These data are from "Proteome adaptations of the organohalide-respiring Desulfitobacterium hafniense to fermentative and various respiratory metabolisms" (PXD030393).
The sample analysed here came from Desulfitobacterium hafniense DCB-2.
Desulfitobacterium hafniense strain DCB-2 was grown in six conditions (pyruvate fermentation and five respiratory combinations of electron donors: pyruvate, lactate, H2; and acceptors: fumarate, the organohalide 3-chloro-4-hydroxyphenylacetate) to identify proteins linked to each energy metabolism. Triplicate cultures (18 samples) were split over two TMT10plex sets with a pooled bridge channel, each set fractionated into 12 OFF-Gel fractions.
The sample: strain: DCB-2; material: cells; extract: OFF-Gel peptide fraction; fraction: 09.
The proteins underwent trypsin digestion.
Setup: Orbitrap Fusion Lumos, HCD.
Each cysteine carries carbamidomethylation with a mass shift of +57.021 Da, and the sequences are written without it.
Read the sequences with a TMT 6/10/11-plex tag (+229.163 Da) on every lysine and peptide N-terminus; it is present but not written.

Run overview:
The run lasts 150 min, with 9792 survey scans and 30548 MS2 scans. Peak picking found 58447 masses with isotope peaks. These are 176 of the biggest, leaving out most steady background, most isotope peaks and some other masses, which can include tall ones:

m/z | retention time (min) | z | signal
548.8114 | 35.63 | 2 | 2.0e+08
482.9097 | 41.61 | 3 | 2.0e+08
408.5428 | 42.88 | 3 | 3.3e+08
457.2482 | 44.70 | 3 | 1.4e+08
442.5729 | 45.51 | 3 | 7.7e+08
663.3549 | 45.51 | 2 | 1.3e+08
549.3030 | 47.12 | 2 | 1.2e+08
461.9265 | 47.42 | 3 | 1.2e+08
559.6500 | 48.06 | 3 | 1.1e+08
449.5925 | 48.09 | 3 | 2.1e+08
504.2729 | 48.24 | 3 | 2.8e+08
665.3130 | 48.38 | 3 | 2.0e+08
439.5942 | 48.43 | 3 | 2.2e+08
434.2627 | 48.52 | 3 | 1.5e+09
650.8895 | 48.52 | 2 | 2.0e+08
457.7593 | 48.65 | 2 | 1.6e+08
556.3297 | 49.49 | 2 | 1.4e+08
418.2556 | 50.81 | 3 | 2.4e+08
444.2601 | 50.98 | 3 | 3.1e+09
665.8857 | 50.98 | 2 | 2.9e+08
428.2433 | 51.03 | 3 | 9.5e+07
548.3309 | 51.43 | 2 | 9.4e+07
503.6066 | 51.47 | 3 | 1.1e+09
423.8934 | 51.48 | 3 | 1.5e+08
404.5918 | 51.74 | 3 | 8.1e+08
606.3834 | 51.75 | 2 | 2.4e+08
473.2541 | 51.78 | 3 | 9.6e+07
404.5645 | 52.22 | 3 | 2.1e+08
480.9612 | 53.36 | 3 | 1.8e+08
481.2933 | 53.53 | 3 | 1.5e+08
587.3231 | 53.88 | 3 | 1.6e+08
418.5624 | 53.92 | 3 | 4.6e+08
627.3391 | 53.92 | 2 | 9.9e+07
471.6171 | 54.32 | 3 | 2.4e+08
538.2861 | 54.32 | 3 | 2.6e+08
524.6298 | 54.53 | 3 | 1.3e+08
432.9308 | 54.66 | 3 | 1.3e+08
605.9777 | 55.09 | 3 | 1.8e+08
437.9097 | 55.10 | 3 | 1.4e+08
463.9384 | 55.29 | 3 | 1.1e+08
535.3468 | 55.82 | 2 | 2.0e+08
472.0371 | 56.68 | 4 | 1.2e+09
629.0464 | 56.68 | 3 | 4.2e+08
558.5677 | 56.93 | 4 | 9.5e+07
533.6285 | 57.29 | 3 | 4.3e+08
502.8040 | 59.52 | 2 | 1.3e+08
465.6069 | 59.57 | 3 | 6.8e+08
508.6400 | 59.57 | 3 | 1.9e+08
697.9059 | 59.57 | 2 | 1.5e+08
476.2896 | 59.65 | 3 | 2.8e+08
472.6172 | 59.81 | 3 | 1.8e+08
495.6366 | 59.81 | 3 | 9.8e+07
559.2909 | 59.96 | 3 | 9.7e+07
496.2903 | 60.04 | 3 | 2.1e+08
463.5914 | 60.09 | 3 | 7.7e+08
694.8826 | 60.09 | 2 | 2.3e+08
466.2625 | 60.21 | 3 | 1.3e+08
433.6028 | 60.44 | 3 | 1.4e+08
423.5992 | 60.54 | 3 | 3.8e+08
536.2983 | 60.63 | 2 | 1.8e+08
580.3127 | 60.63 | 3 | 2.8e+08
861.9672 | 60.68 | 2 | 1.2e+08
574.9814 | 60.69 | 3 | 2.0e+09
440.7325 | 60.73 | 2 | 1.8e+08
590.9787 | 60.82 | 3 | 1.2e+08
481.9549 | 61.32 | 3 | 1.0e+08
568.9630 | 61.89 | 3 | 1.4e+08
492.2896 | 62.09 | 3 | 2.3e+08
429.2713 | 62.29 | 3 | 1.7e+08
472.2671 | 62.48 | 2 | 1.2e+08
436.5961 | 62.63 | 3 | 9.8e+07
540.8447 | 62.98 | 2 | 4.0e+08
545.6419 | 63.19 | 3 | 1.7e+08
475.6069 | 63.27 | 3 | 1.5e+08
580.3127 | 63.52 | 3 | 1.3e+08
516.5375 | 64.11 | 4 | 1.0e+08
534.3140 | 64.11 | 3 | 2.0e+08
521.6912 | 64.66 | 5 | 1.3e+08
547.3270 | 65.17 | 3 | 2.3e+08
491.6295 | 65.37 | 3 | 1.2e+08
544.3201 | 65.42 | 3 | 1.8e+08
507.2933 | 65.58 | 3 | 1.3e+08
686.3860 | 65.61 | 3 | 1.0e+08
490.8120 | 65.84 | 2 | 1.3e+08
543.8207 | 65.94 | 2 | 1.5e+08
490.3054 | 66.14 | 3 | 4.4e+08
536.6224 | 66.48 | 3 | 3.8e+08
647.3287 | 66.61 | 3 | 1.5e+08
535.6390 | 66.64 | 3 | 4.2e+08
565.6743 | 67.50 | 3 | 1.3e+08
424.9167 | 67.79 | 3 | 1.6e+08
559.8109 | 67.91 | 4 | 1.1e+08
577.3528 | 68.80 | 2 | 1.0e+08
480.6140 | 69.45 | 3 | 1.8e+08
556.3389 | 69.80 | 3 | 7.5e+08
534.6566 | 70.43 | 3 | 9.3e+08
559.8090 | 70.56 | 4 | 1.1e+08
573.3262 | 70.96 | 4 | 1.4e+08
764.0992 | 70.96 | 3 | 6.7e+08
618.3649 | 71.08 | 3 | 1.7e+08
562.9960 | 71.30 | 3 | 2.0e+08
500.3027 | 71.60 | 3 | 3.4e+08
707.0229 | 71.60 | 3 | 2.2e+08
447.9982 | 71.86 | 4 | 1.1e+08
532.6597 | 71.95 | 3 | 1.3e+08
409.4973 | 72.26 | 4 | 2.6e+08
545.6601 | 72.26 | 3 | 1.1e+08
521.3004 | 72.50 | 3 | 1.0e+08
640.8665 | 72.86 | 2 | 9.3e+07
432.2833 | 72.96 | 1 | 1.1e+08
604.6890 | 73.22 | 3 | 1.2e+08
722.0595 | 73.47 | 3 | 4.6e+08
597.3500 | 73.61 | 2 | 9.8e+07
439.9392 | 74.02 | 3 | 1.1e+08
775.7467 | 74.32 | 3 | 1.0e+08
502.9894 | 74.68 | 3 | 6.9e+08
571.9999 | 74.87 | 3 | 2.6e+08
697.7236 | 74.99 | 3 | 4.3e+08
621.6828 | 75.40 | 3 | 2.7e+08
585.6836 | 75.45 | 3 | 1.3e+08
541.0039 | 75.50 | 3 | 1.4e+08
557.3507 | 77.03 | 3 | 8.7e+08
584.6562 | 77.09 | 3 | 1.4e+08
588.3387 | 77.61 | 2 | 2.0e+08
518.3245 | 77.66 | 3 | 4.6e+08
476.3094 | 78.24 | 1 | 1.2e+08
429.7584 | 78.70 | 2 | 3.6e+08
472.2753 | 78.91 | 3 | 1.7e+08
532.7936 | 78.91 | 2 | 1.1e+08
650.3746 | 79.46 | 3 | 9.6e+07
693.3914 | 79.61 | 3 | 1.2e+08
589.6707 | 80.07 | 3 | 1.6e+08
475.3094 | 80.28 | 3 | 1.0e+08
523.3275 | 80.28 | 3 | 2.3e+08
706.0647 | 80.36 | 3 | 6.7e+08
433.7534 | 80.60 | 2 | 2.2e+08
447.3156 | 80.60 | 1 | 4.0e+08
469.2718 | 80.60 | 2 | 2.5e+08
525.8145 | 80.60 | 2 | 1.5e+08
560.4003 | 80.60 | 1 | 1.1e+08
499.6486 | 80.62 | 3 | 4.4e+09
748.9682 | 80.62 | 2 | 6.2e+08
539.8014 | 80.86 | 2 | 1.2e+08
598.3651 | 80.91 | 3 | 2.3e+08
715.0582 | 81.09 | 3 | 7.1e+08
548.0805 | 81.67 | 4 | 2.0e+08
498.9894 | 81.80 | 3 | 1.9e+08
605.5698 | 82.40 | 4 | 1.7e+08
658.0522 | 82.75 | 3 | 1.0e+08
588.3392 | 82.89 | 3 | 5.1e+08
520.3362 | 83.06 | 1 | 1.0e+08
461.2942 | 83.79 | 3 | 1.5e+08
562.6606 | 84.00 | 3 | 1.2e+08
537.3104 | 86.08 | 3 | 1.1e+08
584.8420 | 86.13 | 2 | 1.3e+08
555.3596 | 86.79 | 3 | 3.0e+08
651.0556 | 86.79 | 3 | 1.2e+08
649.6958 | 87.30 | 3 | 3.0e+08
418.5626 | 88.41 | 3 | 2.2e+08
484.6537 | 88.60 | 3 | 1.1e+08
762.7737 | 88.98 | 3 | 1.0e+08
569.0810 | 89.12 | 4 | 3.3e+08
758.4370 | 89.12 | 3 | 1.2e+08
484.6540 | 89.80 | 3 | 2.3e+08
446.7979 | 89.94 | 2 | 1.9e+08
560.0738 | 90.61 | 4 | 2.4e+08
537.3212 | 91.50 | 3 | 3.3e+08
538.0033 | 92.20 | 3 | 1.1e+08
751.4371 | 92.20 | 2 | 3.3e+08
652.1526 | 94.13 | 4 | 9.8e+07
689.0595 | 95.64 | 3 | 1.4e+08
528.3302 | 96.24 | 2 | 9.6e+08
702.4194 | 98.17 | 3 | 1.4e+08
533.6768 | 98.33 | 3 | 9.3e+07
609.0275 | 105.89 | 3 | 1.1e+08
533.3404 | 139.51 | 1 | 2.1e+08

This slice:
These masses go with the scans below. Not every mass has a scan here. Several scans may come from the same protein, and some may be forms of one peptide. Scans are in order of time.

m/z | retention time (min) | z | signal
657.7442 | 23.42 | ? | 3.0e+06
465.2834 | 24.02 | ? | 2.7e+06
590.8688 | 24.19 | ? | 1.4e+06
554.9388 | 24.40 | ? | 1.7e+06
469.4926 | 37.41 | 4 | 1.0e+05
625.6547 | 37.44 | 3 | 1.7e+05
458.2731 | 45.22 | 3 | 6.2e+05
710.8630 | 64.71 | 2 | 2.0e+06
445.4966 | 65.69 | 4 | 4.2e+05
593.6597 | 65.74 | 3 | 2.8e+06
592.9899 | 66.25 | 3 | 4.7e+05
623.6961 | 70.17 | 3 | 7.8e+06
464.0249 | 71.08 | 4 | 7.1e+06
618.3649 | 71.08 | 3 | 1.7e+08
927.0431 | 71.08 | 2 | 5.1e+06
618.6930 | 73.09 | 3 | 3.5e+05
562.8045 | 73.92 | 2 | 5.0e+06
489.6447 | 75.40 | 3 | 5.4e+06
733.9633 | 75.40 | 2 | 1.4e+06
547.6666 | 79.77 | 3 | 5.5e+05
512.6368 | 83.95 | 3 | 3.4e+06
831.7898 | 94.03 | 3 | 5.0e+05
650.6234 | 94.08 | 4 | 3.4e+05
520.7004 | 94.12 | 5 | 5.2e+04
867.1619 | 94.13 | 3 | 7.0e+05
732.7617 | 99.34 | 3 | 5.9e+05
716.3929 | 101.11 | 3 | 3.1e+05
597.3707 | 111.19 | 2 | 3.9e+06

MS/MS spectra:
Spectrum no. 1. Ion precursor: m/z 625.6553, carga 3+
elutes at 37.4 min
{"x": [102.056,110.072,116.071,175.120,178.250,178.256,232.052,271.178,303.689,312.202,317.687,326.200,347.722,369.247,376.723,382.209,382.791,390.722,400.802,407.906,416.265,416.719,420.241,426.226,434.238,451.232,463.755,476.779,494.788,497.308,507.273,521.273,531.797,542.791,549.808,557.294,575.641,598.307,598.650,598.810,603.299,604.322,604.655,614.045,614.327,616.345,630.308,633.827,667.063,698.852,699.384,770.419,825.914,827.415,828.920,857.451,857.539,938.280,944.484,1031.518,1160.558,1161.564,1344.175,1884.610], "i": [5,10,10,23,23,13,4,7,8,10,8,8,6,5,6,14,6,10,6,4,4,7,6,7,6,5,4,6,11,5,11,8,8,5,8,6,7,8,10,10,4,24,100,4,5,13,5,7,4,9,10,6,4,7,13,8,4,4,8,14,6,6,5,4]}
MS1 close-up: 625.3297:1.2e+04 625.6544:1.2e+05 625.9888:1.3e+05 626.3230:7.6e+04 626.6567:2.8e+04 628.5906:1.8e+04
Explained peaks: {"parent-CH4SO 3+": 604.322, "y_1": 175.120, "b_4-NH3 2+": 382.209, "y_10-CH4SO": 1031.518, "y_5": 616.345, "y_6-CH4SO": 699.384, "b_4 2+": 390.722, "H immonium": 110.072, "y_8-CH4SO": 857.451, "b_3 2+": 326.200, "y_9-CH4SO": 944.484, "b_3-NH3 2+": 317.687, "b_7 2+": 521.273, "y_2-NH3": 271.178, "y_11-CH4SO 13C": 1161.564, "b_5 2+": 434.238, "y_7-CH4SO": 770.419, "y_11-CH4SO": 1160.558, "b_9 2+": 630.308, "b_2-NH3": 497.308, "E immonium": 102.056, "y_3": 416.265}
What it could be:
#1 RQHESSSAM[Oxidation]AEQLR (prob. 99%)
Protein: Phage shock protein A, PspA (Dhaf_3317, B8G2I5)

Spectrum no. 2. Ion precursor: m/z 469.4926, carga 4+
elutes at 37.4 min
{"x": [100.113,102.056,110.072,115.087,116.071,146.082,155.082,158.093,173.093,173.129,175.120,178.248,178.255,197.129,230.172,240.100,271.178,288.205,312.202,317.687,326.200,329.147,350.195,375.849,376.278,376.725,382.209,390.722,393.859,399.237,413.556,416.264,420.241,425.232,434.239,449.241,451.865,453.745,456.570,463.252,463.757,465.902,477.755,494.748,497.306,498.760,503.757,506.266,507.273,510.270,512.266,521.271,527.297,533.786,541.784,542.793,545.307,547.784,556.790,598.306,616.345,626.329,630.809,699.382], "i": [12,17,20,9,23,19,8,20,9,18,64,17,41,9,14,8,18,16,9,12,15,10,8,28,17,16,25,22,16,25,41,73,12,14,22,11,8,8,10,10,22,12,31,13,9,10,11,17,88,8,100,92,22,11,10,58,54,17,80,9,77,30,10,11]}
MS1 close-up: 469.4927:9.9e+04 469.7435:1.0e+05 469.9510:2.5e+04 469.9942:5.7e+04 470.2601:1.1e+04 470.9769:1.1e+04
The same neutral mass as scan 1, in a different charge state and at about the same time. Shared peaks include scan 1's b_3 2+, b_4 2+, b_5 2+, b_7 2+, y_1, y_3 and y_5.
Explained peaks: {"b_7-H2O 2+": 512.266, "b_7 2+": 521.271, "b_8 2+": 556.790, "y_5": 616.345, "y_3": 416.264, "y_1": 175.120, "y_4": 545.307, "b_6 2+": 477.755, "b_4-NH3 2+": 382.209, "y_3-NH3": 399.237, "b_4 2+": 390.722, "b_5 2+": 434.239, "y_4-H2O": 527.297, "H immonium": 110.072, "y_1-NH3": 158.093, "y_2-NH3": 271.178, "b_8-H2O 2+": 547.784, "E immonium": 102.056, "y_2": 288.205, "b_3 2+": 326.200, "cleaved tag": 230.172, "b_5-H2O 2+": 425.232, "b_3-NH3 2+": 317.687, "y_6-CH4SO": 699.382, "internal AEQ": 329.147, "b_2-NH3": 497.306}
What it could be:
#1 RQHESSSAM[Oxidation]AEQLR (prob. 99%)
Protein: Phage shock protein A, PspA (Dhaf_3317, B8G2I5)

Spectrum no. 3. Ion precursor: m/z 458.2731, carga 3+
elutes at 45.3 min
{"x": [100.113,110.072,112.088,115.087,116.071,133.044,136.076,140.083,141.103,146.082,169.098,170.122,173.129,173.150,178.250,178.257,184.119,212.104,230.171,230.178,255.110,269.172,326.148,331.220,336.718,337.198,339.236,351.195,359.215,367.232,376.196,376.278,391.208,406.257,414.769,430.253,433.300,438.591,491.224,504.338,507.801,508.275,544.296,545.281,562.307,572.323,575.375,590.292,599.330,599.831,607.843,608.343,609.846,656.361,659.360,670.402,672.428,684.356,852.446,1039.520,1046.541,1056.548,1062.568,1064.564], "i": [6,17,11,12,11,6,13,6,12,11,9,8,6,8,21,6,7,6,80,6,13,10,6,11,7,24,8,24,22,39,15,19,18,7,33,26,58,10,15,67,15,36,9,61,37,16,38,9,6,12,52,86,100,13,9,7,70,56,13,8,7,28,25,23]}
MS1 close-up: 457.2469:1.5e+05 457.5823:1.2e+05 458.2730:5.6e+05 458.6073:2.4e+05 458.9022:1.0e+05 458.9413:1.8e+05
Explained peaks: {"cleaved tag": 230.171, "y_5": 672.428, "y_3": 504.338, "b_3": 545.281, "y_2": 433.300, "b_4-NH3": 684.356, "y_4": 575.375, "y_6 2+": 414.769, "b_2": 430.253, "b_4 2+": 351.195, "b_1": 359.215, "y_1": 376.278, "b_5-NH3 2+": 391.208, "y_8 2+": 507.801, "b_6-NH3": 852.446, "a_1": 331.220, "R-NH3 immonium": 112.088, "y_5 2+": 336.718, "y_6-NH3 2+": 406.257}
What it could be:
#1 EADRPAAGK (prob. 99%)
Protein: DUF1330 domain-containing protein (Dhaf_0517, B8FUT8)

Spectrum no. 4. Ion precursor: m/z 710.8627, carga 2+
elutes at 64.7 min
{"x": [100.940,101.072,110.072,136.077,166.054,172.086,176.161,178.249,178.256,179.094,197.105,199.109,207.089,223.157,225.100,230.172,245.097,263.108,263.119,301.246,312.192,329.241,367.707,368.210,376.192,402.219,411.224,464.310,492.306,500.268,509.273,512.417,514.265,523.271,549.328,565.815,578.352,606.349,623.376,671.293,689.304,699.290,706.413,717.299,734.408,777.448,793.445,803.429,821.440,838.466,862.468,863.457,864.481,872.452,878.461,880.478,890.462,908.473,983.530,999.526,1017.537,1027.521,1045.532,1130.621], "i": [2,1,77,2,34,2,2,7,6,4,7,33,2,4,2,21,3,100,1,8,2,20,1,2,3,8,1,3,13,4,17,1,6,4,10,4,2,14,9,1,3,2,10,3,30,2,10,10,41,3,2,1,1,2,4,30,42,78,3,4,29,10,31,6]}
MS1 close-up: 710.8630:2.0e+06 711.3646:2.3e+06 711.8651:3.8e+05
Explained peaks: {"y_2": 263.108, "b_7": 908.473, "H immonium": 110.072, "b_7-H2O": 890.462, "b_6": 821.440, "y_1": 166.054, "y_2-CH4SO": 199.109, "b_8": 1045.532, "b_5": 734.408, "a_7": 880.478, "a_8": 1017.537, "cleaved tag": 230.172, "b_1": 329.241, "b_4": 606.349, "b_2": 492.306, "a_5": 706.413, "b_3": 549.328, "a_6": 793.445, "b_6-H2O": 803.429, "b_8-H2O": 1027.521, "a_1": 301.246, "internal SH-CO": 197.105, "b_8-H2O 2+": 514.265, "b_8 2+": 523.271, "y_3": 376.192, "a_2": 464.310, "y_2-H2O": 245.097, "y_3-CH4SO": 312.192, "a_4": 578.352, "Y immonium": 136.077, "internal SH": 225.100, "internal SH-H2O": 207.089, "Q immonium": 101.072}
What it could be:
#1 VYGGQSSHIPM[Oxidation] (prob. 80%)
#2 VYGGQSSHIP[Oxidation]M (prob. 20%)
Too few site-determining ions to place the modification firmly.
Protein: Protein translocase subunit SecY (secY, B8G1Y6)

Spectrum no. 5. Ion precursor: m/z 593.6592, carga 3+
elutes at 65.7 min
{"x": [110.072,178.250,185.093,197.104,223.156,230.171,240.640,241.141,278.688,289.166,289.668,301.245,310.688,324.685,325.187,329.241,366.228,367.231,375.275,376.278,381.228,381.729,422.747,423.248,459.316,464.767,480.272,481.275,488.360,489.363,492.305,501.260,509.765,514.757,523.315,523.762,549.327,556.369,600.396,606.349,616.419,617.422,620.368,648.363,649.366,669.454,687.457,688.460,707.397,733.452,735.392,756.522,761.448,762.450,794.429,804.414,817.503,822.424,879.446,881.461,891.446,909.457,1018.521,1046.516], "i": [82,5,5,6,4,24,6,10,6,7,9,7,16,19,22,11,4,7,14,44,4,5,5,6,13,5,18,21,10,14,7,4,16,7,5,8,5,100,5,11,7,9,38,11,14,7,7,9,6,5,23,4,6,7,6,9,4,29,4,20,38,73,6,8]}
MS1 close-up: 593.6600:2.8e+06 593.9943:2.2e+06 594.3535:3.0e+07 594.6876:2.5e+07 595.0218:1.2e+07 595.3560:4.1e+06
Explained peaks: {"y_3-CH4SO": 556.369, "H immonium": 110.072, "b_7": 909.457, "y_1": 376.278, "y_3": 620.368, "b_7-H2O": 891.446, "b_6": 822.424, "cleaved tag": 230.171, "b_5": 735.392, "a_7": 881.461, "y_3 2+": 310.688, "y_2-CH4SO": 459.316, "b_1": 329.241, "b_4": 606.349, "b_6-H2O": 804.414, "b_8": 1046.516, "b_8 2+": 523.762, "b_8-H2O 2+": 514.757, "y_4-CH4SO": 669.454, "y_4 2+": 367.231, "a_1": 301.245, "b_2": 492.305, "a_8": 1018.521, "y_3-CH4SO 2+": 278.688, "a_5": 707.397, "a_6": 794.429, "b_3": 549.327, "y_4": 733.452, "y_2": 523.315}
What it could be:
#1 VYGGQ[Deamidated]SSHIPM[Oxidation]K (prob. 98%)
Protein: Protein translocase subunit SecY (secY, B8G1Y6)

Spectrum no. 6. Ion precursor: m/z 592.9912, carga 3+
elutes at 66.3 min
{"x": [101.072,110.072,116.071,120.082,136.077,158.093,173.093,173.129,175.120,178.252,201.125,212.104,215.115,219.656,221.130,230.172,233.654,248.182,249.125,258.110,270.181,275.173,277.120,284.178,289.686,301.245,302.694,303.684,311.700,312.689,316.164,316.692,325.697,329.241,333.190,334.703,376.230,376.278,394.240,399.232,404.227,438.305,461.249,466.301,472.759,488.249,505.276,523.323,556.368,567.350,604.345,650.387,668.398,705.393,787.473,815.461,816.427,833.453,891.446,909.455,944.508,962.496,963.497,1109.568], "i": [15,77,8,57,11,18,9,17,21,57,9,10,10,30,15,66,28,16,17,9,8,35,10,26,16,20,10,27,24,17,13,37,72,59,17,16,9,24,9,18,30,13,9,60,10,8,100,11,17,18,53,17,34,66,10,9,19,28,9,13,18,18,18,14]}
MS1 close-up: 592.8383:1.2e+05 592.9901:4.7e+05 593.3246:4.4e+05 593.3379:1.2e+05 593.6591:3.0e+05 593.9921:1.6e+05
Explained peaks: {"y_5": 505.276, "H immonium": 110.072, "b_4-H2O 2+": 325.697, "y_7": 705.393, "cleaved tag": 230.172, "b_2": 466.301, "b_1": 329.241, "F immonium": 120.082, "y_6": 604.345, "b_3-H2O 2+": 275.173, "b_4": 668.398, "y_4": 404.227, "b_2 2+": 233.654, "y_8": 833.453, "b_3 2+": 284.178, "y_1": 175.120, "a_1": 301.245, "y_8-NH3": 816.427, "y_9 13C": 963.497, "y_9": 962.496, "b_6": 944.508, "b_5-H2O 2+": 399.232, "b_3": 567.350, "y_1-NH3": 158.093, "y_3": 333.190, "internal TV-CO": 173.129, "b_4-H2O": 650.387, "internal TF": 249.125, "b_4 2+": 334.703, "internal TF-CO": 221.130, "Q immonium": 101.072, "y_10": 1109.568, "a_2": 438.305, "y_3-NH3": 316.164, "a_5": 787.473, "y_2-NH3": 215.115, "b_6 2+": 472.759, "internal FQ[Deamidated]": 277.120, "internal Q[Deamidated]Q": 258.110, "internal TA": 173.093, "b_5": 815.461, "internal TV": 201.125, "y_5-NH3": 488.249}
What it could be:
#1 VHTTFQ[Deamidated]QTVTATGR (prob. 99%)
Protein: DNA polymerase I (polA, B8FU82)

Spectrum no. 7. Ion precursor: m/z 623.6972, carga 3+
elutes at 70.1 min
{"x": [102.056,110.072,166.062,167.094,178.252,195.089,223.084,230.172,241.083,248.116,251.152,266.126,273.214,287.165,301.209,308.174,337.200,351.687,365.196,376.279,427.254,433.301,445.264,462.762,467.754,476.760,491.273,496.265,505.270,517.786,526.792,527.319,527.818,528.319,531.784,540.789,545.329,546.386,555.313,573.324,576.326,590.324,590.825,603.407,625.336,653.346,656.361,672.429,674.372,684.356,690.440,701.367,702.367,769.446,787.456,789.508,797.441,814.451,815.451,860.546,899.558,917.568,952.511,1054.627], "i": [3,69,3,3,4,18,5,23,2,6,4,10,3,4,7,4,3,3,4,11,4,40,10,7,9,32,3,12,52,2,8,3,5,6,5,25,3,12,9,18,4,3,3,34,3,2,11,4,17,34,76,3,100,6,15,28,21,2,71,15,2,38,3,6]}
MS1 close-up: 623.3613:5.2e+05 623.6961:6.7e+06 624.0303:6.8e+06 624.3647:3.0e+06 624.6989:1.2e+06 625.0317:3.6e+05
Explained peaks: no assignments
What it could be: none found

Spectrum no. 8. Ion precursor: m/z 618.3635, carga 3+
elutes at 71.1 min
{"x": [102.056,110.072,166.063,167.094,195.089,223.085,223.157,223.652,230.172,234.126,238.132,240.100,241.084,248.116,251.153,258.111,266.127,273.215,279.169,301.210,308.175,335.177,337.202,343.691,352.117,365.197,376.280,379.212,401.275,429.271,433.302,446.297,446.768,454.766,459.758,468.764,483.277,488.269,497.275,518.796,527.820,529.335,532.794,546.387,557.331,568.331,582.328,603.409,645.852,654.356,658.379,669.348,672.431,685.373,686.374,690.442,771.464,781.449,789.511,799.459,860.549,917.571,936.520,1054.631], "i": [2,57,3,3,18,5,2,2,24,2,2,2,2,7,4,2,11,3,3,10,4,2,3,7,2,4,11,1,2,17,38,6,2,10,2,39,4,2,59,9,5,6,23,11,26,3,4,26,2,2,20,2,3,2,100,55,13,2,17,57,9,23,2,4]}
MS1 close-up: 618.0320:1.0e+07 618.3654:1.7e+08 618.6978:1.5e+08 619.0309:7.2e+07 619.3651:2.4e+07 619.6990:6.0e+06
Explained peaks: {"b_4": 686.374, "b_7 2+": 497.275, "b_5": 799.459, "H immonium": 110.072, "y_5": 690.442, "b_6 2+": 468.764, "y_2": 433.302, "b_3": 557.331, "y_4": 603.409, "cleaved tag": 230.172, "b_8 2+": 532.794, "y_8": 917.571, "a_4": 658.379, "internal HG": 195.089, "b_2": 429.271, "y_6": 789.511, "a_5": 771.464, "y_3": 546.387, "internal HGA": 266.127, "y_1": 376.280, "b_1": 301.210, "y_7": 860.549, "a_3": 529.335, "y_9 2+": 527.820, "internal HGAV": 365.197, "internal IHG": 308.175, "internal IH": 251.153, "b_9 2+": 582.328, "y_9": 1054.631, "internal HG-CO": 167.094, "y_5-H2O": 672.431, "a_1": 273.215, "E immonium": 102.056, "a_2": 401.275, "internal IH-CO": 223.157, "b_6": 936.520, "b_7-H2O 2+": 488.269, "b_6-H2O 2+": 459.758, "internal QE-H2O": 240.100, "b_11 2+": 654.356, "internal QE": 258.111, "b_4-NH3": 669.348, "b_5-H2O": 781.449, "internal IHGA": 379.212}
What it could be:
#1 AQQEIHGAVSGLGK (prob. 99%)
Protein: Phage shock protein A, PspA (Dhaf_3317, B8G2I5)

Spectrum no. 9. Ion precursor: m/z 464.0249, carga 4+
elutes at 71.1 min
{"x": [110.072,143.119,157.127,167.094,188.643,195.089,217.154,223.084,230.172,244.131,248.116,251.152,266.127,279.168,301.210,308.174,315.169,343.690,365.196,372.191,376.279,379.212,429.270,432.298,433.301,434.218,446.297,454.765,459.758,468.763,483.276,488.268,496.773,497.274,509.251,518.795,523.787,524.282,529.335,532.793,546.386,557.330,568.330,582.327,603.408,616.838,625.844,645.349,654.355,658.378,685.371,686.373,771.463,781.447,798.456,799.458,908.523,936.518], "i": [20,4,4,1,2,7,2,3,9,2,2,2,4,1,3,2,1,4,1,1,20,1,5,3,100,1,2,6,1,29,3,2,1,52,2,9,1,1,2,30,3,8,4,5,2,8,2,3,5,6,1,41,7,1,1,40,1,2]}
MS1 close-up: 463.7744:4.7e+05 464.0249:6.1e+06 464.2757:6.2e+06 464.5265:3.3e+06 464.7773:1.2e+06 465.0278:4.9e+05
The same neutral mass as scan 8, at another charge and at about the same time. The peaks in common include scan 8's b_7 2+, b_8 2+, b_9 2+, b_11 2+, y_1, y_2, y_3 and y_4.
Explained peaks: {"y_2": 433.301, "b_7 2+": 497.274, "b_4": 686.373, "b_5": 799.458, "b_8 2+": 532.793, "b_6 2+": 468.763, "y_1": 376.279, "H immonium": 110.072, "cleaved tag": 230.172, "b_10-H2O 2+": 616.838, "b_3": 557.330, "internal HG": 195.089, "a_5": 771.463, "a_4": 658.378, "b_2": 429.270, "b_11 2+": 654.355, "b_9 2+": 582.327, "internal HGA": 266.127, "b_1": 301.210, "b_11-H2O 2+": 645.349, "y_3": 546.386, "b_6": 936.518, "y_1 2+": 188.643, "y_2 2+": 217.154, "internal VSG": 244.131, "internal IHG": 308.174, "y_4": 603.408, "b_7-H2O 2+": 488.268, "a_3": 529.335, "b_10 2+": 625.844, "internal IH": 251.152, "b_6-H2O 2+": 459.758, "b_5-H2O": 781.447, "internal HGAV": 365.196, "internal GAVS": 315.169, "b_8-H2O 2+": 523.787, "internal HG-CO": 167.094, "internal IHGA": 379.212, "b_8-NH3 2+": 524.282, "a_6": 908.523}
What it could be:
#1 AQQEIHGAVSGLGK (prob. 99%)
Protein: Phage shock protein A, PspA (Dhaf_3317, B8G2I5)

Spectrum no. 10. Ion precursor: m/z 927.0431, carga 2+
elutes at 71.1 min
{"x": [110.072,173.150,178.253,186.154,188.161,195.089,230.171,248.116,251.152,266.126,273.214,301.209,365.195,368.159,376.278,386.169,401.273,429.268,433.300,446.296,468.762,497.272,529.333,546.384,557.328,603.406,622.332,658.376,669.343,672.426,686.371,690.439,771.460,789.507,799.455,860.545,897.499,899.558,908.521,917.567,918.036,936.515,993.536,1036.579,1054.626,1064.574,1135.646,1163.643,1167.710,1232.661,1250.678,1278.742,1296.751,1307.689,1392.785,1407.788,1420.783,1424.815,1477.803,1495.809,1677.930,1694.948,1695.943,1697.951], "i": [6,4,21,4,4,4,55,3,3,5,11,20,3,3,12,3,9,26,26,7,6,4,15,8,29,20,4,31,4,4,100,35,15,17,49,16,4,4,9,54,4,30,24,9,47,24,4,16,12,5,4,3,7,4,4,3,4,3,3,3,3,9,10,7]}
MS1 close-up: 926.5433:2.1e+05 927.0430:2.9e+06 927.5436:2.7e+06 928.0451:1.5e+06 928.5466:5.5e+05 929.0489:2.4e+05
The same neutral mass as scan 9, at another charge and at about the same time. Shared peaks include that scan's b_4, b_5, b_6, b_7 2+, y_1, y_2, y_3 and y_4.
Explained peaks: {"b_4": 686.371, "cleaved tag": 230.171, "y_8": 917.567, "b_5": 799.455, "y_9": 1054.626, "y_5": 690.439, "a_4": 658.376, "b_6": 936.515, "b_3": 557.328, "b_2": 429.268, "y_2": 433.300, "b_8": 1064.574, "b_7": 993.536, "b_1": 301.209, "y_4": 603.406, "y_6": 789.507, "b_9": 1163.643, "y_7": 860.545, "a_5": 771.460, "a_3": 529.333, "y_1": 376.278, "y_10": 1167.710, "a_1": 273.214, "a_8": 1036.579, "a_6": 908.521, "a_2": 401.273, "y_3": 546.384, "y_11": 1296.751, "H immonium": 110.072, "b_10-H2O": 1232.661, "internal HGA": 266.126, "b_11": 1307.689, "b_4-NH3": 669.343, "b_12": 1420.783, "b_7 2+": 497.272, "internal HG": 195.089, "parent-H2O 2+": 918.036, "a_12": 1392.785, "y_8-H2O": 899.558, "a_9": 1135.646, "y_5-H2O": 672.426, "b_10": 1250.678, "y_12-NH3": 1407.788, "internal QQE-H2O": 368.159, "internal IH": 251.152, "internal QQE": 386.169, "b_13": 1477.803, "internal HGAV": 365.195, "y_12": 1424.815, "y_11-H2O": 1278.742}
What it could be:
#1 AQQEIHGAVSGLGK (prob. 99%)
Protein: Phage shock protein A, PspA (Dhaf_3317, B8G2I5)

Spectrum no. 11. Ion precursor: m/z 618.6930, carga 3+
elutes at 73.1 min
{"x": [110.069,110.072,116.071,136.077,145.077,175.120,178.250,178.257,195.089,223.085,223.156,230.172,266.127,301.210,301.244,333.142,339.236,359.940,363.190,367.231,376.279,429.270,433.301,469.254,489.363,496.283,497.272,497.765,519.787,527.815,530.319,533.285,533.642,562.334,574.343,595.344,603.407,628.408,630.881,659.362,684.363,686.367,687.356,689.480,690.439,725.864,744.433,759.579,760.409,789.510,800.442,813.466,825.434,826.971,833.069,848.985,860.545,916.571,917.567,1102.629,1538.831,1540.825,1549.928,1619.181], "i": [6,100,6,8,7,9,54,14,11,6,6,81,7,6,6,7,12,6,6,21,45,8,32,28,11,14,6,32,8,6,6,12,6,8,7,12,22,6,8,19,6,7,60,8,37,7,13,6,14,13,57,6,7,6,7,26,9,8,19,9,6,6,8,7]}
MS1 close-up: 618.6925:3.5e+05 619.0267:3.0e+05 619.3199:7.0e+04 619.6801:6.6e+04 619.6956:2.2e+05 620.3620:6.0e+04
Against scan 10, this peptide measures about 0.99 Da heavier. Shared peaks include scan 10's b_2, y_1, y_2, y_4, y_5, y_6, y_7 and y_8. Moved by the same mass, divided by the ion's charge: that scan's b_4 to 687.356, b_5 to 800.442, b_7 2+ to 497.765.
Explained peaks: {"H immonium": 110.072, "cleaved tag": 230.172, "b_4": 687.356, "b_5": 800.442, "y_1": 376.279, "y_5": 690.439, "y_2": 433.301, "b_7 2+": 497.765, "b_6 2+": 469.254, "y_4": 603.407, "y_8": 917.567, "a_4": 659.362, "y_6": 789.510, "b_8 2+": 533.285, "internal HG": 195.089, "y_7": 860.545, "b_2": 429.270, "internal HGA": 266.127, "y_9 2+": 527.815, "b_1": 301.210, "a_3": 530.319}
What it could be:
#1 AQQ[Deamidated]EIHGAVSGLGK (prob. 95%)
Protein: Phage shock protein A, PspA (Dhaf_3317, B8G2I5)

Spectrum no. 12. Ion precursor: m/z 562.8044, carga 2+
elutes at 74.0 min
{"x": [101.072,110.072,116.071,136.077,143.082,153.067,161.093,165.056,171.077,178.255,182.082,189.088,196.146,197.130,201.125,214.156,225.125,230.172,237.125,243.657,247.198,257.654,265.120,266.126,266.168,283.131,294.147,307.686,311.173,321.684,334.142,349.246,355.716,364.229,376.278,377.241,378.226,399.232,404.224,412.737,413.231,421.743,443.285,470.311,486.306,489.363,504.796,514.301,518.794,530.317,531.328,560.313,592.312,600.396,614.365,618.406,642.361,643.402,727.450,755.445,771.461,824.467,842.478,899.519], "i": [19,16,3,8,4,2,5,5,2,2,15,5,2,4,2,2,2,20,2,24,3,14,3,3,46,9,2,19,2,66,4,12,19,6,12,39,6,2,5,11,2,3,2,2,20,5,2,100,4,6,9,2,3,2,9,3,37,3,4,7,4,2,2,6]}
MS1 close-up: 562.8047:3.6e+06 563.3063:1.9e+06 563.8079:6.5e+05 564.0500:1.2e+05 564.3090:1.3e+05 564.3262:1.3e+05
Explained peaks: {"b_2": 514.301, "b_1": 377.241, "b_3": 642.361, "a_2": 486.306, "cleaved tag": 230.172, "Q immonium": 101.072, "H immonium": 110.072, "y_1": 182.082, "a_1": 349.246, "b_5-H2O 2+": 412.737, "a_3": 614.365, "y_2": 283.131, "Y immonium": 136.077, "b_4": 755.445, "b_4 2+": 378.226, "internal ST-CO": 161.093, "internal ST": 189.088, "a_4": 727.450, "internal HQ": 266.126, "y_2-H2O": 265.120, "b_5 2+": 421.743, "internal ST-H2O": 171.077, "b_5-H2O": 824.467, "b_5-NH3 2+": 413.231, "b_5": 842.478, "internal LS": 201.125}
What it could be:
#1 FHQLSTY (prob. 98%)
Protein: DNA helicase RecQ (Dhaf_2928, B8FYM8)

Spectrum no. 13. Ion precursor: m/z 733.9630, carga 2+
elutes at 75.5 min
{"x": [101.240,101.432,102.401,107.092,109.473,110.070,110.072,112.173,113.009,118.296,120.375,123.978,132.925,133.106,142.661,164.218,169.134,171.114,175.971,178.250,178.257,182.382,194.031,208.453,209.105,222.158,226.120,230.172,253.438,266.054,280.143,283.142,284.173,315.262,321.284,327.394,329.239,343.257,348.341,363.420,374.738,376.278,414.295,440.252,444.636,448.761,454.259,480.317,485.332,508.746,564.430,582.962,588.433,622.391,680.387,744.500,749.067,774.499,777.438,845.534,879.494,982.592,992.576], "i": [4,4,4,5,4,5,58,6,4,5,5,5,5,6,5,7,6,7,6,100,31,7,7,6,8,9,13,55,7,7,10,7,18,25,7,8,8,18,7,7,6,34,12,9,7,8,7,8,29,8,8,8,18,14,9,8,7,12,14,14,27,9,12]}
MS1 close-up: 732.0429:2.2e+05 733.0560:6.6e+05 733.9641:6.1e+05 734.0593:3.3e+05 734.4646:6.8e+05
Explained peaks: {"H immonium": 110.072, "cleaved tag": 230.172, "y_1": 376.278, "b_3": 485.332, "b_7": 879.494, "a_1": 315.262, "b_1": 343.257, "y_3": 588.433, "b_4": 622.391, "y_6": 845.534, "b_8": 992.576, "b_2": 414.295, "y_5": 774.499, "internal AAH": 280.143, "b_7 2+": 440.252, "y_7": 982.592}
What it could be:
#1 IAAHAADLVK (prob. 99%)
Protein: Phosphomethylpyrimidine synthase (thiC, B8FUD2)

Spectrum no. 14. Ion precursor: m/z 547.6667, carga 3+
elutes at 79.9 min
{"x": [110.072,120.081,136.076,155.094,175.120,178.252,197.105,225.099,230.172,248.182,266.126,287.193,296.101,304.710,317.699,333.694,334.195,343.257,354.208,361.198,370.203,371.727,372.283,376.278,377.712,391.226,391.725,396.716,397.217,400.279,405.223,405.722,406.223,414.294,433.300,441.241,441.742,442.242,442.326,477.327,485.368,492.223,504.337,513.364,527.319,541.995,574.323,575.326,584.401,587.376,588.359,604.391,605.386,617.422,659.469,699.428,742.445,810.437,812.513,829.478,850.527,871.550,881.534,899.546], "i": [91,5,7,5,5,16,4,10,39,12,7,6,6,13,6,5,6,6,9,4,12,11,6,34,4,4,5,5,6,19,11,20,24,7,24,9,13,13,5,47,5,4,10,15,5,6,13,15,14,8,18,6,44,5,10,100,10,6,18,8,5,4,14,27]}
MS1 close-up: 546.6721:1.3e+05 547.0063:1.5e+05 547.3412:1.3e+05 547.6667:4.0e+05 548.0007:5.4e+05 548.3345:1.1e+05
Explained peaks: {"b_5": 699.428, "H immonium": 110.072, "y_2": 477.327, "y_3": 605.386, "cleaved tag": 230.172, "y_1": 376.278, "b_7": 899.546, "b_2": 400.279, "b_6": 812.513, "y_3-NH3": 588.359, "b_3": 513.364, "b_7-H2O": 881.534, "b_4": 584.401, "b_9-NH3 2+": 574.323, "y_4 2+": 371.727, "internal SH": 225.099, "y_4": 742.445, "y_3-H2O": 587.376, "y_5": 829.478, "internal HQ": 266.126, "parent-NH3 3+": 541.995, "a_2": 372.283, "b_1": 287.193, "a_3": 485.368, "internal SH-CO": 197.105, "a_7": 871.550}
What it could be:
#1 GLIADISHQTK (prob. 99%)
Protein: histidine kinase (Dhaf_2147, B8FS43)

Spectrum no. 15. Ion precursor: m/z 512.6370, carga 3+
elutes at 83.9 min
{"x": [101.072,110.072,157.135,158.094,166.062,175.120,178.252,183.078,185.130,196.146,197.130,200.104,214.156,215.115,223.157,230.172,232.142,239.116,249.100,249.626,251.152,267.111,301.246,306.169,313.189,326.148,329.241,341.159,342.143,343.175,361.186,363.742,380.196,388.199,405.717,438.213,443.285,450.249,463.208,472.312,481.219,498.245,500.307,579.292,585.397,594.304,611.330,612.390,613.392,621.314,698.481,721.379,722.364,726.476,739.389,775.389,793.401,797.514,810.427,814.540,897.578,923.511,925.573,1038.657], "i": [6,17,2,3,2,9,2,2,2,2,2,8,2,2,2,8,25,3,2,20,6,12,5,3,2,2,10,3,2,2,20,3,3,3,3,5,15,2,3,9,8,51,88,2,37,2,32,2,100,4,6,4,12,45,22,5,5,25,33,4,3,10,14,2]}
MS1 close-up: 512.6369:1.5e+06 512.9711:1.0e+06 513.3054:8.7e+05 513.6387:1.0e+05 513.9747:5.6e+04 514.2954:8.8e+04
Explained peaks: {"b_4": 613.392, "b_3": 500.307, "y_4": 498.245, "b_5": 726.476, "a_4": 585.397, "y_7": 810.427, "y_5": 611.330, "y_2": 232.142, "b_6": 797.514, "y_6": 739.389, "y_4 2+": 249.626, "y_3": 361.186, "H immonium": 110.072, "b_2": 443.285, "b_7": 925.573, "y_6-NH3": 722.364, "internal HE": 267.111, "b_1": 329.241, "y_8": 923.511, "a_3": 472.312, "y_1": 175.120, "y_4-NH3": 481.219, "internal AQ": 200.104, "cleaved tag": 230.172, "Q immonium": 101.072, "internal IH": 251.152, "a_5": 698.481, "a_1": 301.246, "y_7-NH3": 793.401, "y_6-H2O": 721.379, "y_1-NH3": 158.094, "internal IHE": 380.196, "a_7": 897.578, "y_5 2+": 306.169, "y_7 2+": 405.717, "internal HE-CO": 239.116, "y_3-H2O": 343.175, "internal LA": 185.130, "internal HE-H2O": 249.100, "y_5-NH3": 594.304, "internal LAQ": 313.189, "internal LA-CO": 157.135, "b_8": 1038.657, "y_2-NH3": 215.115, "internal AQIH": 450.249, "internal IH-CO": 223.157}
What it could be:
#1 VNGLLAQIHEGR (prob. 99%)
Protein: DNA polymerase I (polA, B8FU82)

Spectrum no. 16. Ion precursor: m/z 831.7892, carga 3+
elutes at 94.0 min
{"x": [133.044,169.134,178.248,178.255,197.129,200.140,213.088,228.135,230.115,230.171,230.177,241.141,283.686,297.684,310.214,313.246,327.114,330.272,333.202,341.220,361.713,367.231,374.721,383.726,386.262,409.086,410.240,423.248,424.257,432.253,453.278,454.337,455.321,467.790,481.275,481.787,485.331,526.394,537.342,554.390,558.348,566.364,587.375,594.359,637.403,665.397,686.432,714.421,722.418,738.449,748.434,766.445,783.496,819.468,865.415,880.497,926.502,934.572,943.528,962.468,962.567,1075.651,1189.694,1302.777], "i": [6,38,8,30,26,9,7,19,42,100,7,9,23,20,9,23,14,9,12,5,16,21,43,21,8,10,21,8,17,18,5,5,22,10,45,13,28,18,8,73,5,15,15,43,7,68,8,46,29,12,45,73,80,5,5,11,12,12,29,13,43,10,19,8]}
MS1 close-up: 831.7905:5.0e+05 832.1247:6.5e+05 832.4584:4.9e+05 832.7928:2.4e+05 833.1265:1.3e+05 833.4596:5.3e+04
Explained peaks: no assignments
What it could be: unidentified

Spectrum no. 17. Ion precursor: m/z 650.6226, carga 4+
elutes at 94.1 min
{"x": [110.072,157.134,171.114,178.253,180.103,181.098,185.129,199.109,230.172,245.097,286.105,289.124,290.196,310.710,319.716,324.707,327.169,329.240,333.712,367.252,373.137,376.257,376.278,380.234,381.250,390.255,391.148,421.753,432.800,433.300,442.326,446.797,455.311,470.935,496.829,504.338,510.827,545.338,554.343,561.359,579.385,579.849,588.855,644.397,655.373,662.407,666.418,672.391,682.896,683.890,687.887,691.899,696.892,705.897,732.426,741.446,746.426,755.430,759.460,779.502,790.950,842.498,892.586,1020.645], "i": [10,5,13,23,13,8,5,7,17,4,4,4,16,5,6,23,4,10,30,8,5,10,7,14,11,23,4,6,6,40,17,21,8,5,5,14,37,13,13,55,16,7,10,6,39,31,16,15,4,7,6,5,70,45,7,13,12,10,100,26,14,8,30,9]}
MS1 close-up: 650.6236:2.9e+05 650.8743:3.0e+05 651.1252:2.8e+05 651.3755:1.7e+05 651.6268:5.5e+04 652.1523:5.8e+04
Explained peaks: {"y_6": 759.460, "b_11-H2O 2+": 696.892, "y_4": 561.359, "b_11 2+": 705.897, "y_2": 433.300, "b_10 2+": 655.373, "b_7 2+": 510.827, "y_5": 662.407, "b_6": 892.586, "b_4 2+": 333.712, "b_5": 779.502, "b_5 2+": 390.255, "b_4-H2O 2+": 324.707, "b_6 2+": 446.797, "b_2": 442.326, "cleaved tag": 230.172, "b_4": 666.418, "b_3 2+": 290.196, "b_3": 579.385, "y_3": 504.338, "y_6 2+": 380.234, "b_13 2+": 790.950, "y_6-H2O": 741.446, "internal VA": 171.114, "b_8-H2O 2+": 545.338, "b_8 2+": 554.343, "b_12-H2O 2+": 746.426, "b_5-H2O 2+": 381.250, "H immonium": 110.072, "b_9-H2O 2+": 588.855, "b_12 2+": 755.430, "b_1": 329.240, "b_7": 1020.645, "internal PT-H2O": 181.098, "y_7-CH4SO": 842.498, "y_1": 376.278, "internal PT": 199.109, "y_5-H2O": 644.397, "internal AI-CO": 157.134, "internal AI": 185.129, "internal SSDT": 391.148, "internal M[Oxidation]P": 245.097, "internal PTGA": 327.169}
What it could be:
#1 VIHSLLQSSDTVAIM[Oxidation]PTGAGK (prob. 99%)
Protein: DNA helicase RecQ (Dhaf_2928, B8FYM8)

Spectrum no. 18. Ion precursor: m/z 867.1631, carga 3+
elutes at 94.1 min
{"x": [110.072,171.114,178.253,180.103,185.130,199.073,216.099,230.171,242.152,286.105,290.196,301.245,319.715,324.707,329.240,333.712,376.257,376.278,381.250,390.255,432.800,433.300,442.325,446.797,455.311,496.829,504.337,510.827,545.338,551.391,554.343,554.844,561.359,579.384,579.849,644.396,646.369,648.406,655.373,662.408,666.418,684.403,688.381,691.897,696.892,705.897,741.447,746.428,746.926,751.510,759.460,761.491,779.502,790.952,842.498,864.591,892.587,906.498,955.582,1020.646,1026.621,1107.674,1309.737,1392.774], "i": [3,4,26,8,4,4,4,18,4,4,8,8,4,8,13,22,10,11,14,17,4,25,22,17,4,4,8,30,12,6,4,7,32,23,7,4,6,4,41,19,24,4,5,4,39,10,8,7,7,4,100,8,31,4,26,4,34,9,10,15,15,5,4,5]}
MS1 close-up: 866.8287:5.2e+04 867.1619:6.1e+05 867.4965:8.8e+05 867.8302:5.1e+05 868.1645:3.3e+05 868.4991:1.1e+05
Same neutral mass as scan 17, at another charge and at about the same time. Shared peaks include that scan's b_11 2+, b_13 2+, y_1, y_2, y_3, y_4, y_5 and y_6.
Explained peaks: {"y_6": 759.460, "b_10 2+": 655.373, "b_11-H2O 2+": 696.892, "b_6": 892.587, "y_4": 561.359, "b_5": 779.502, "b_7 2+": 510.827, "y_7-CH4SO": 842.498, "y_2": 433.300, "b_4": 666.418, "b_3": 579.384, "b_2": 442.325, "b_4 2+": 333.712, "y_5": 662.408, "cleaved tag": 230.171, "b_6 2+": 446.797, "b_5 2+": 390.255, "b_7": 1020.646, "y_9-CH4SO": 1026.621, "b_5-H2O 2+": 381.250, "b_1": 329.240, "b_8-H2O 2+": 545.338, "y_1": 376.278, "b_11 2+": 705.897, "y_8-CH4SO": 955.582, "y_7": 906.498, "b_5-H2O": 761.491, "y_6-H2O": 741.447, "b_4-H2O 2+": 324.707, "b_3 2+": 290.196, "a_1": 301.245, "y_3": 504.337, "b_12-H2O 2+ 13C": 746.926, "b_12-H2O 2+": 746.428, "a_3": 551.391, "b_10-H2O 2+": 646.369, "b_11-H2O": 1392.774, "b_8": 1107.674, "a_5": 751.510, "internal AI": 185.130, "b_13 2+": 790.952, "b_8 2+": 554.343, "a_6": 864.591, "b_4-H2O": 648.406, "internal LQ": 242.152, "internal QS": 216.099, "internal VA": 171.114, "y_5-H2O": 644.396, "b_10": 1309.737, "H immonium": 110.072}
What it could be:
#1 VIHSLLQSSDTVAIM[Oxidation]PTGAGK (prob. 99%)
Protein: DNA helicase RecQ (Dhaf_2928, B8FYM8)

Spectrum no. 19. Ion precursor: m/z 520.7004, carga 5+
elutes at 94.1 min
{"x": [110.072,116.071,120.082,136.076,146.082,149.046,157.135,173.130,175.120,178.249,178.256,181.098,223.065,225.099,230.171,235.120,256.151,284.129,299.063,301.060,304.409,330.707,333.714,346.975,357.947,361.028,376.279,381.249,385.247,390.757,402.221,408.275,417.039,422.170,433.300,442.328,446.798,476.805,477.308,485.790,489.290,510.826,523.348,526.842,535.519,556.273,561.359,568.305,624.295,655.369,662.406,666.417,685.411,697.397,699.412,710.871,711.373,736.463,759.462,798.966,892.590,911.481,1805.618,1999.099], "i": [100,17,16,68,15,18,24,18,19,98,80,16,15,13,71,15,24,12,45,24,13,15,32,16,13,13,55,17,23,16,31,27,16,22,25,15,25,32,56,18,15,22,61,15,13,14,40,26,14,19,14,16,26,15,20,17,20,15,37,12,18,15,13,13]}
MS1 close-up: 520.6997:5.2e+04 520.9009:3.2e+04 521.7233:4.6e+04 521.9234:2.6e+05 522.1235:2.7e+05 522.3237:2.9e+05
Same neutral mass as scan 18, in a different charge state and at about the same time. Shared peaks include that scan's b_6 2+, b_7 2+, b_10 2+, y_1, y_2, y_4, y_5 and y_6.
Explained peaks: {"H immonium": 110.072, "cleaved tag": 230.171, "y_1": 376.279, "y_4": 561.359, "y_6": 759.462, "b_4 2+": 333.714, "y_2": 433.300, "b_6 2+": 446.798, "internal TVAI": 385.247, "b_7 2+": 510.826, "b_10 2+": 655.369, "b_6": 892.590, "b_5-H2O 2+": 381.249, "b_4": 666.417, "b_2": 442.328, "y_5": 662.406}
What it could be:
#1 VIHSLLQSSDTVAIM[Oxidation]PTGAGK (prob. 99%)
Protein: DNA helicase RecQ (Dhaf_2928, B8FYM8)

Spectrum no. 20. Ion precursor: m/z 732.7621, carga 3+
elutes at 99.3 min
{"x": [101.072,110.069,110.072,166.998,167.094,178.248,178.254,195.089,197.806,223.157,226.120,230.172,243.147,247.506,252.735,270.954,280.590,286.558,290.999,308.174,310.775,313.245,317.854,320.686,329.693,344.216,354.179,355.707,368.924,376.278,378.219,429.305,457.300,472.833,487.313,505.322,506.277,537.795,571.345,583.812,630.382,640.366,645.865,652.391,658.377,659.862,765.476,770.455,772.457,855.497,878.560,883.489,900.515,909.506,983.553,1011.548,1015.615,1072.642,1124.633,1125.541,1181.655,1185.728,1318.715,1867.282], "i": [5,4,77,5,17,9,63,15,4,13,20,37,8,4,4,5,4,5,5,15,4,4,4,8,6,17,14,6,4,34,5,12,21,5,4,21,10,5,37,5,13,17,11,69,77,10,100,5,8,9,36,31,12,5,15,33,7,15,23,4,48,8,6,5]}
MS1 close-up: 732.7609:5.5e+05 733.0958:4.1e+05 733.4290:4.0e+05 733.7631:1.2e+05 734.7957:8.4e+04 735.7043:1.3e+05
Explained peaks: {"y_4": 765.476, "b_4": 658.377, "H immonium": 110.072, "y_3": 652.391, "b_9": 1181.655, "cleaved tag": 230.172, "b_3": 571.345, "y_5": 878.560, "y_1": 376.278, "b_7": 1011.548, "b_6": 883.489, "b_8": 1124.633, "y_2": 505.322, "b_2": 457.300, "internal PQ": 226.120, "internal GH-CO": 167.094, "b_1": 344.216, "b_4-H2O": 640.366, "y_7": 1072.642, "internal GH": 195.089, "a_7": 983.553, "internal LGH": 308.174, "internal PQQ": 354.179, "a_4": 630.382, "a_2": 429.305, "b_10 2+": 659.862, "a_6": 855.497, "y_8": 1185.728, "y_6": 1015.615, "b_10": 1318.715, "Q immonium": 101.072, "y_2-H2O": 487.313}
What it could be:
#1 NINSPQQLGHILFEK (prob. 99%)
Protein: DNA polymerase I (polA, B8FU82)

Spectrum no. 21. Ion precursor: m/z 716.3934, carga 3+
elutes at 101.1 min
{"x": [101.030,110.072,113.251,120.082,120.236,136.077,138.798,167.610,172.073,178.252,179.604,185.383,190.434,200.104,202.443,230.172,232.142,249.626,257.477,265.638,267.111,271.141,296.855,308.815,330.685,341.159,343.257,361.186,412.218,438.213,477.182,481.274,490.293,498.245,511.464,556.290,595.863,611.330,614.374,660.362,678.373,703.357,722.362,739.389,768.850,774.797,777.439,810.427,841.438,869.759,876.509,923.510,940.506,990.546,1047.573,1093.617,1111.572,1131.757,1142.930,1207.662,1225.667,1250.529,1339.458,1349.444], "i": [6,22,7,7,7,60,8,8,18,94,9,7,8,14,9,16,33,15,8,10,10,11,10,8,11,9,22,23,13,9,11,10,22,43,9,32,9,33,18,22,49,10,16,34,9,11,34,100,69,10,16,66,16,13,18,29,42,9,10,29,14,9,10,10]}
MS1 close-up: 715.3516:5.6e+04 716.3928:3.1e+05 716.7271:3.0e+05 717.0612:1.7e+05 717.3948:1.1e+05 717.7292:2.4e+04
Against scan 15, the neutral mass is about 611.27 Da heavier. Shared peaks include that scan's y_2, y_3, y_4, y_4 2+, y_5, y_6, y_7 and y_8. Moved by the same mass: that scan's b_1 to 940.506 (b_6 here), b_3 to 1111.572 (b_8 here).
Explained peaks: {"y_7": 810.427, "b_5": 841.438, "y_8": 923.510, "Y immonium": 136.077, "b_4": 678.373, "y_4": 498.245, "b_8": 1111.572, "b_5-CH4SO": 777.439, "y_6": 739.389, "y_5": 611.330, "y_2": 232.142, "y_10": 1093.617, "y_11": 1207.662, "y_3": 361.186, "b_1": 343.257, "H immonium": 110.072, "b_2": 490.293, "b_4-H2O": 660.362, "b_8-CH4SO": 1047.573, "internal NG": 172.073, "b_4-CH4SO": 614.374, "cleaved tag": 230.172, "y_6-NH3": 722.362, "b_6": 940.506, "b_6-CH4SO": 876.509, "y_4 2+": 249.626, "internal AQ": 200.104, "b_7-CH4SO": 990.546, "internal VNG": 271.141, "internal HE": 267.111}
What it could be:
#1 LM[Oxidation]STYVNGLLAQIHEGR (prob. 99%)
Protein: DNA polymerase I (polA, B8FU82)

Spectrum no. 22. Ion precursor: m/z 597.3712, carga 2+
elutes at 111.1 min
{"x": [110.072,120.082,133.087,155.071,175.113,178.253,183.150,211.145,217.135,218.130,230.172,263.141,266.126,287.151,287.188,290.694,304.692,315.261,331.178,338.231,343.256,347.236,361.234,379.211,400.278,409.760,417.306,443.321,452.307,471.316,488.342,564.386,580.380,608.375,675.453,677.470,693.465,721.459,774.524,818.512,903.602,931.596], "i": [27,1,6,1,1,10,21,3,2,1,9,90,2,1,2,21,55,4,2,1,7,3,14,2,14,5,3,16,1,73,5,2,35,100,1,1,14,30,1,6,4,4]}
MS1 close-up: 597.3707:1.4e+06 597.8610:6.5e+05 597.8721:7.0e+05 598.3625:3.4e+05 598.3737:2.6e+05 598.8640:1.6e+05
Explained peaks: {"b_4": 608.375, "y_2": 263.141, "b_3": 471.316, "b_4 2+": 304.692, "a_4": 580.380, "b_5": 721.459, "H immonium": 110.072, "internal IP-CO": 183.150, "a_3": 443.321, "a_5": 693.465, "b_2": 400.278, "b_5 2+": 361.234, "cleaved tag": 230.172, "b_1": 343.256, "b_6": 818.512, "b_6 2+": 409.760, "a_1": 315.261, "a_7": 903.602, "b_7": 931.596, "internal IP": 211.145, "internal GAH": 266.126, "internal GAHI": 379.211, "F immonium": 120.082}
What it could be:
#1 IGAHIPIPF (prob. 99%)
Protein: Protein translocase subunit SecY (secY, B8G1Y6)

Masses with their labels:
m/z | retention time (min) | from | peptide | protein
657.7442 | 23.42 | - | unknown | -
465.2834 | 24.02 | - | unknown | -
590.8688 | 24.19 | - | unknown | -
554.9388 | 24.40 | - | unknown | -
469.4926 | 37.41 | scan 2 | RQHESSSAM[Oxidation]AEQLR | Phage shock protein A, PspA (B8G2I5)
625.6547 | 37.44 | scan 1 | RQHESSSAM[Oxidation]AEQLR | Phage shock protein A, PspA (B8G2I5)
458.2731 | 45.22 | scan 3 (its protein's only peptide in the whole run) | EADRPAAGK | DUF1330 domain-containing protein (B8FUT8) (rests on one peptide)
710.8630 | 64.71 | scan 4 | VYGGQSSHIPM[Oxidation] (site uncertain) | secY
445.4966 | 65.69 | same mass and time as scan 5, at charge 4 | VYGGQ[Deamidated]SSHIPM[Oxidation]K | secY
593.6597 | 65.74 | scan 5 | VYGGQ[Deamidated]SSHIPM[Oxidation]K | secY
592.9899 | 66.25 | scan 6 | VHTTFQ[Deamidated]QTVTATGR | polA
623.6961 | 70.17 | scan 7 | unknown | -
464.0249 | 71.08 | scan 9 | AQQEIHGAVSGLGK | Phage shock protein A, PspA (B8G2I5)
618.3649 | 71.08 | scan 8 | AQQEIHGAVSGLGK | Phage shock protein A, PspA (B8G2I5)
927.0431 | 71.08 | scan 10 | AQQEIHGAVSGLGK | Phage shock protein A, PspA (B8G2I5)
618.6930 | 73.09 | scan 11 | AQQ[Deamidated]EIHGAVSGLGK | Phage shock protein A, PspA (B8G2I5)
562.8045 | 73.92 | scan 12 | FHQLSTY | DNA helicase RecQ (B8FYM8)
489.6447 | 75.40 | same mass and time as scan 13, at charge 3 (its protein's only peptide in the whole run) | IAAHAADLVK | thiC (rests on one peptide)
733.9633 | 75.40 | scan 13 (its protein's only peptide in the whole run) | IAAHAADLVK | thiC (rests on one peptide)
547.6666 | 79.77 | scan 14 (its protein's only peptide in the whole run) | GLIADISHQTK | histidine kinase (B8FS43) (rests on one peptide)
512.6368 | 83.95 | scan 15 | VNGLLAQIHEGR | polA
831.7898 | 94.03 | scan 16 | unknown | -
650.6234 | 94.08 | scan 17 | VIHSLLQSSDTVAIM[Oxidation]PTGAGK | DNA helicase RecQ (B8FYM8)
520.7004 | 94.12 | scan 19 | VIHSLLQSSDTVAIM[Oxidation]PTGAGK | DNA helicase RecQ (B8FYM8)
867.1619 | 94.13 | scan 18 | VIHSLLQSSDTVAIM[Oxidation]PTGAGK | DNA helicase RecQ (B8FYM8)
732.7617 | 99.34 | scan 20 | NINSPQQLGHILFEK | polA
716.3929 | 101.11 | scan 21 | LM[Oxidation]STYVNGLLAQIHEGR | polA
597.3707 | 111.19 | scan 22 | IGAHIPIPF | secY

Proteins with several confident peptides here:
- Scans 1, 2, 8, 9, 10 and 11: 2 peptides of Phage shock protein A, PspA (Dhaf_3317, B8G2I5). These scans cover residues 106-119 and 148-161 of its 222 residues.
- Scans 4, 5 and 22: 3 peptides of Protein translocase subunit SecY (secY, B8G1Y6). These scans cover residues 31-39 and 249-260 of its 429 residues.
- Scans 6, 15, 20 and 21: 4 peptides of DNA polymerase I (polA, B8FU82). These scans cover residues 523-537 and 579-609 of its 873 residues.
- Scans 12, 17, 18 and 19: 2 peptides of DNA helicase RecQ (Dhaf_2928, B8FYM8). These scans cover residues 25-45 and 447-453 of its 728 residues.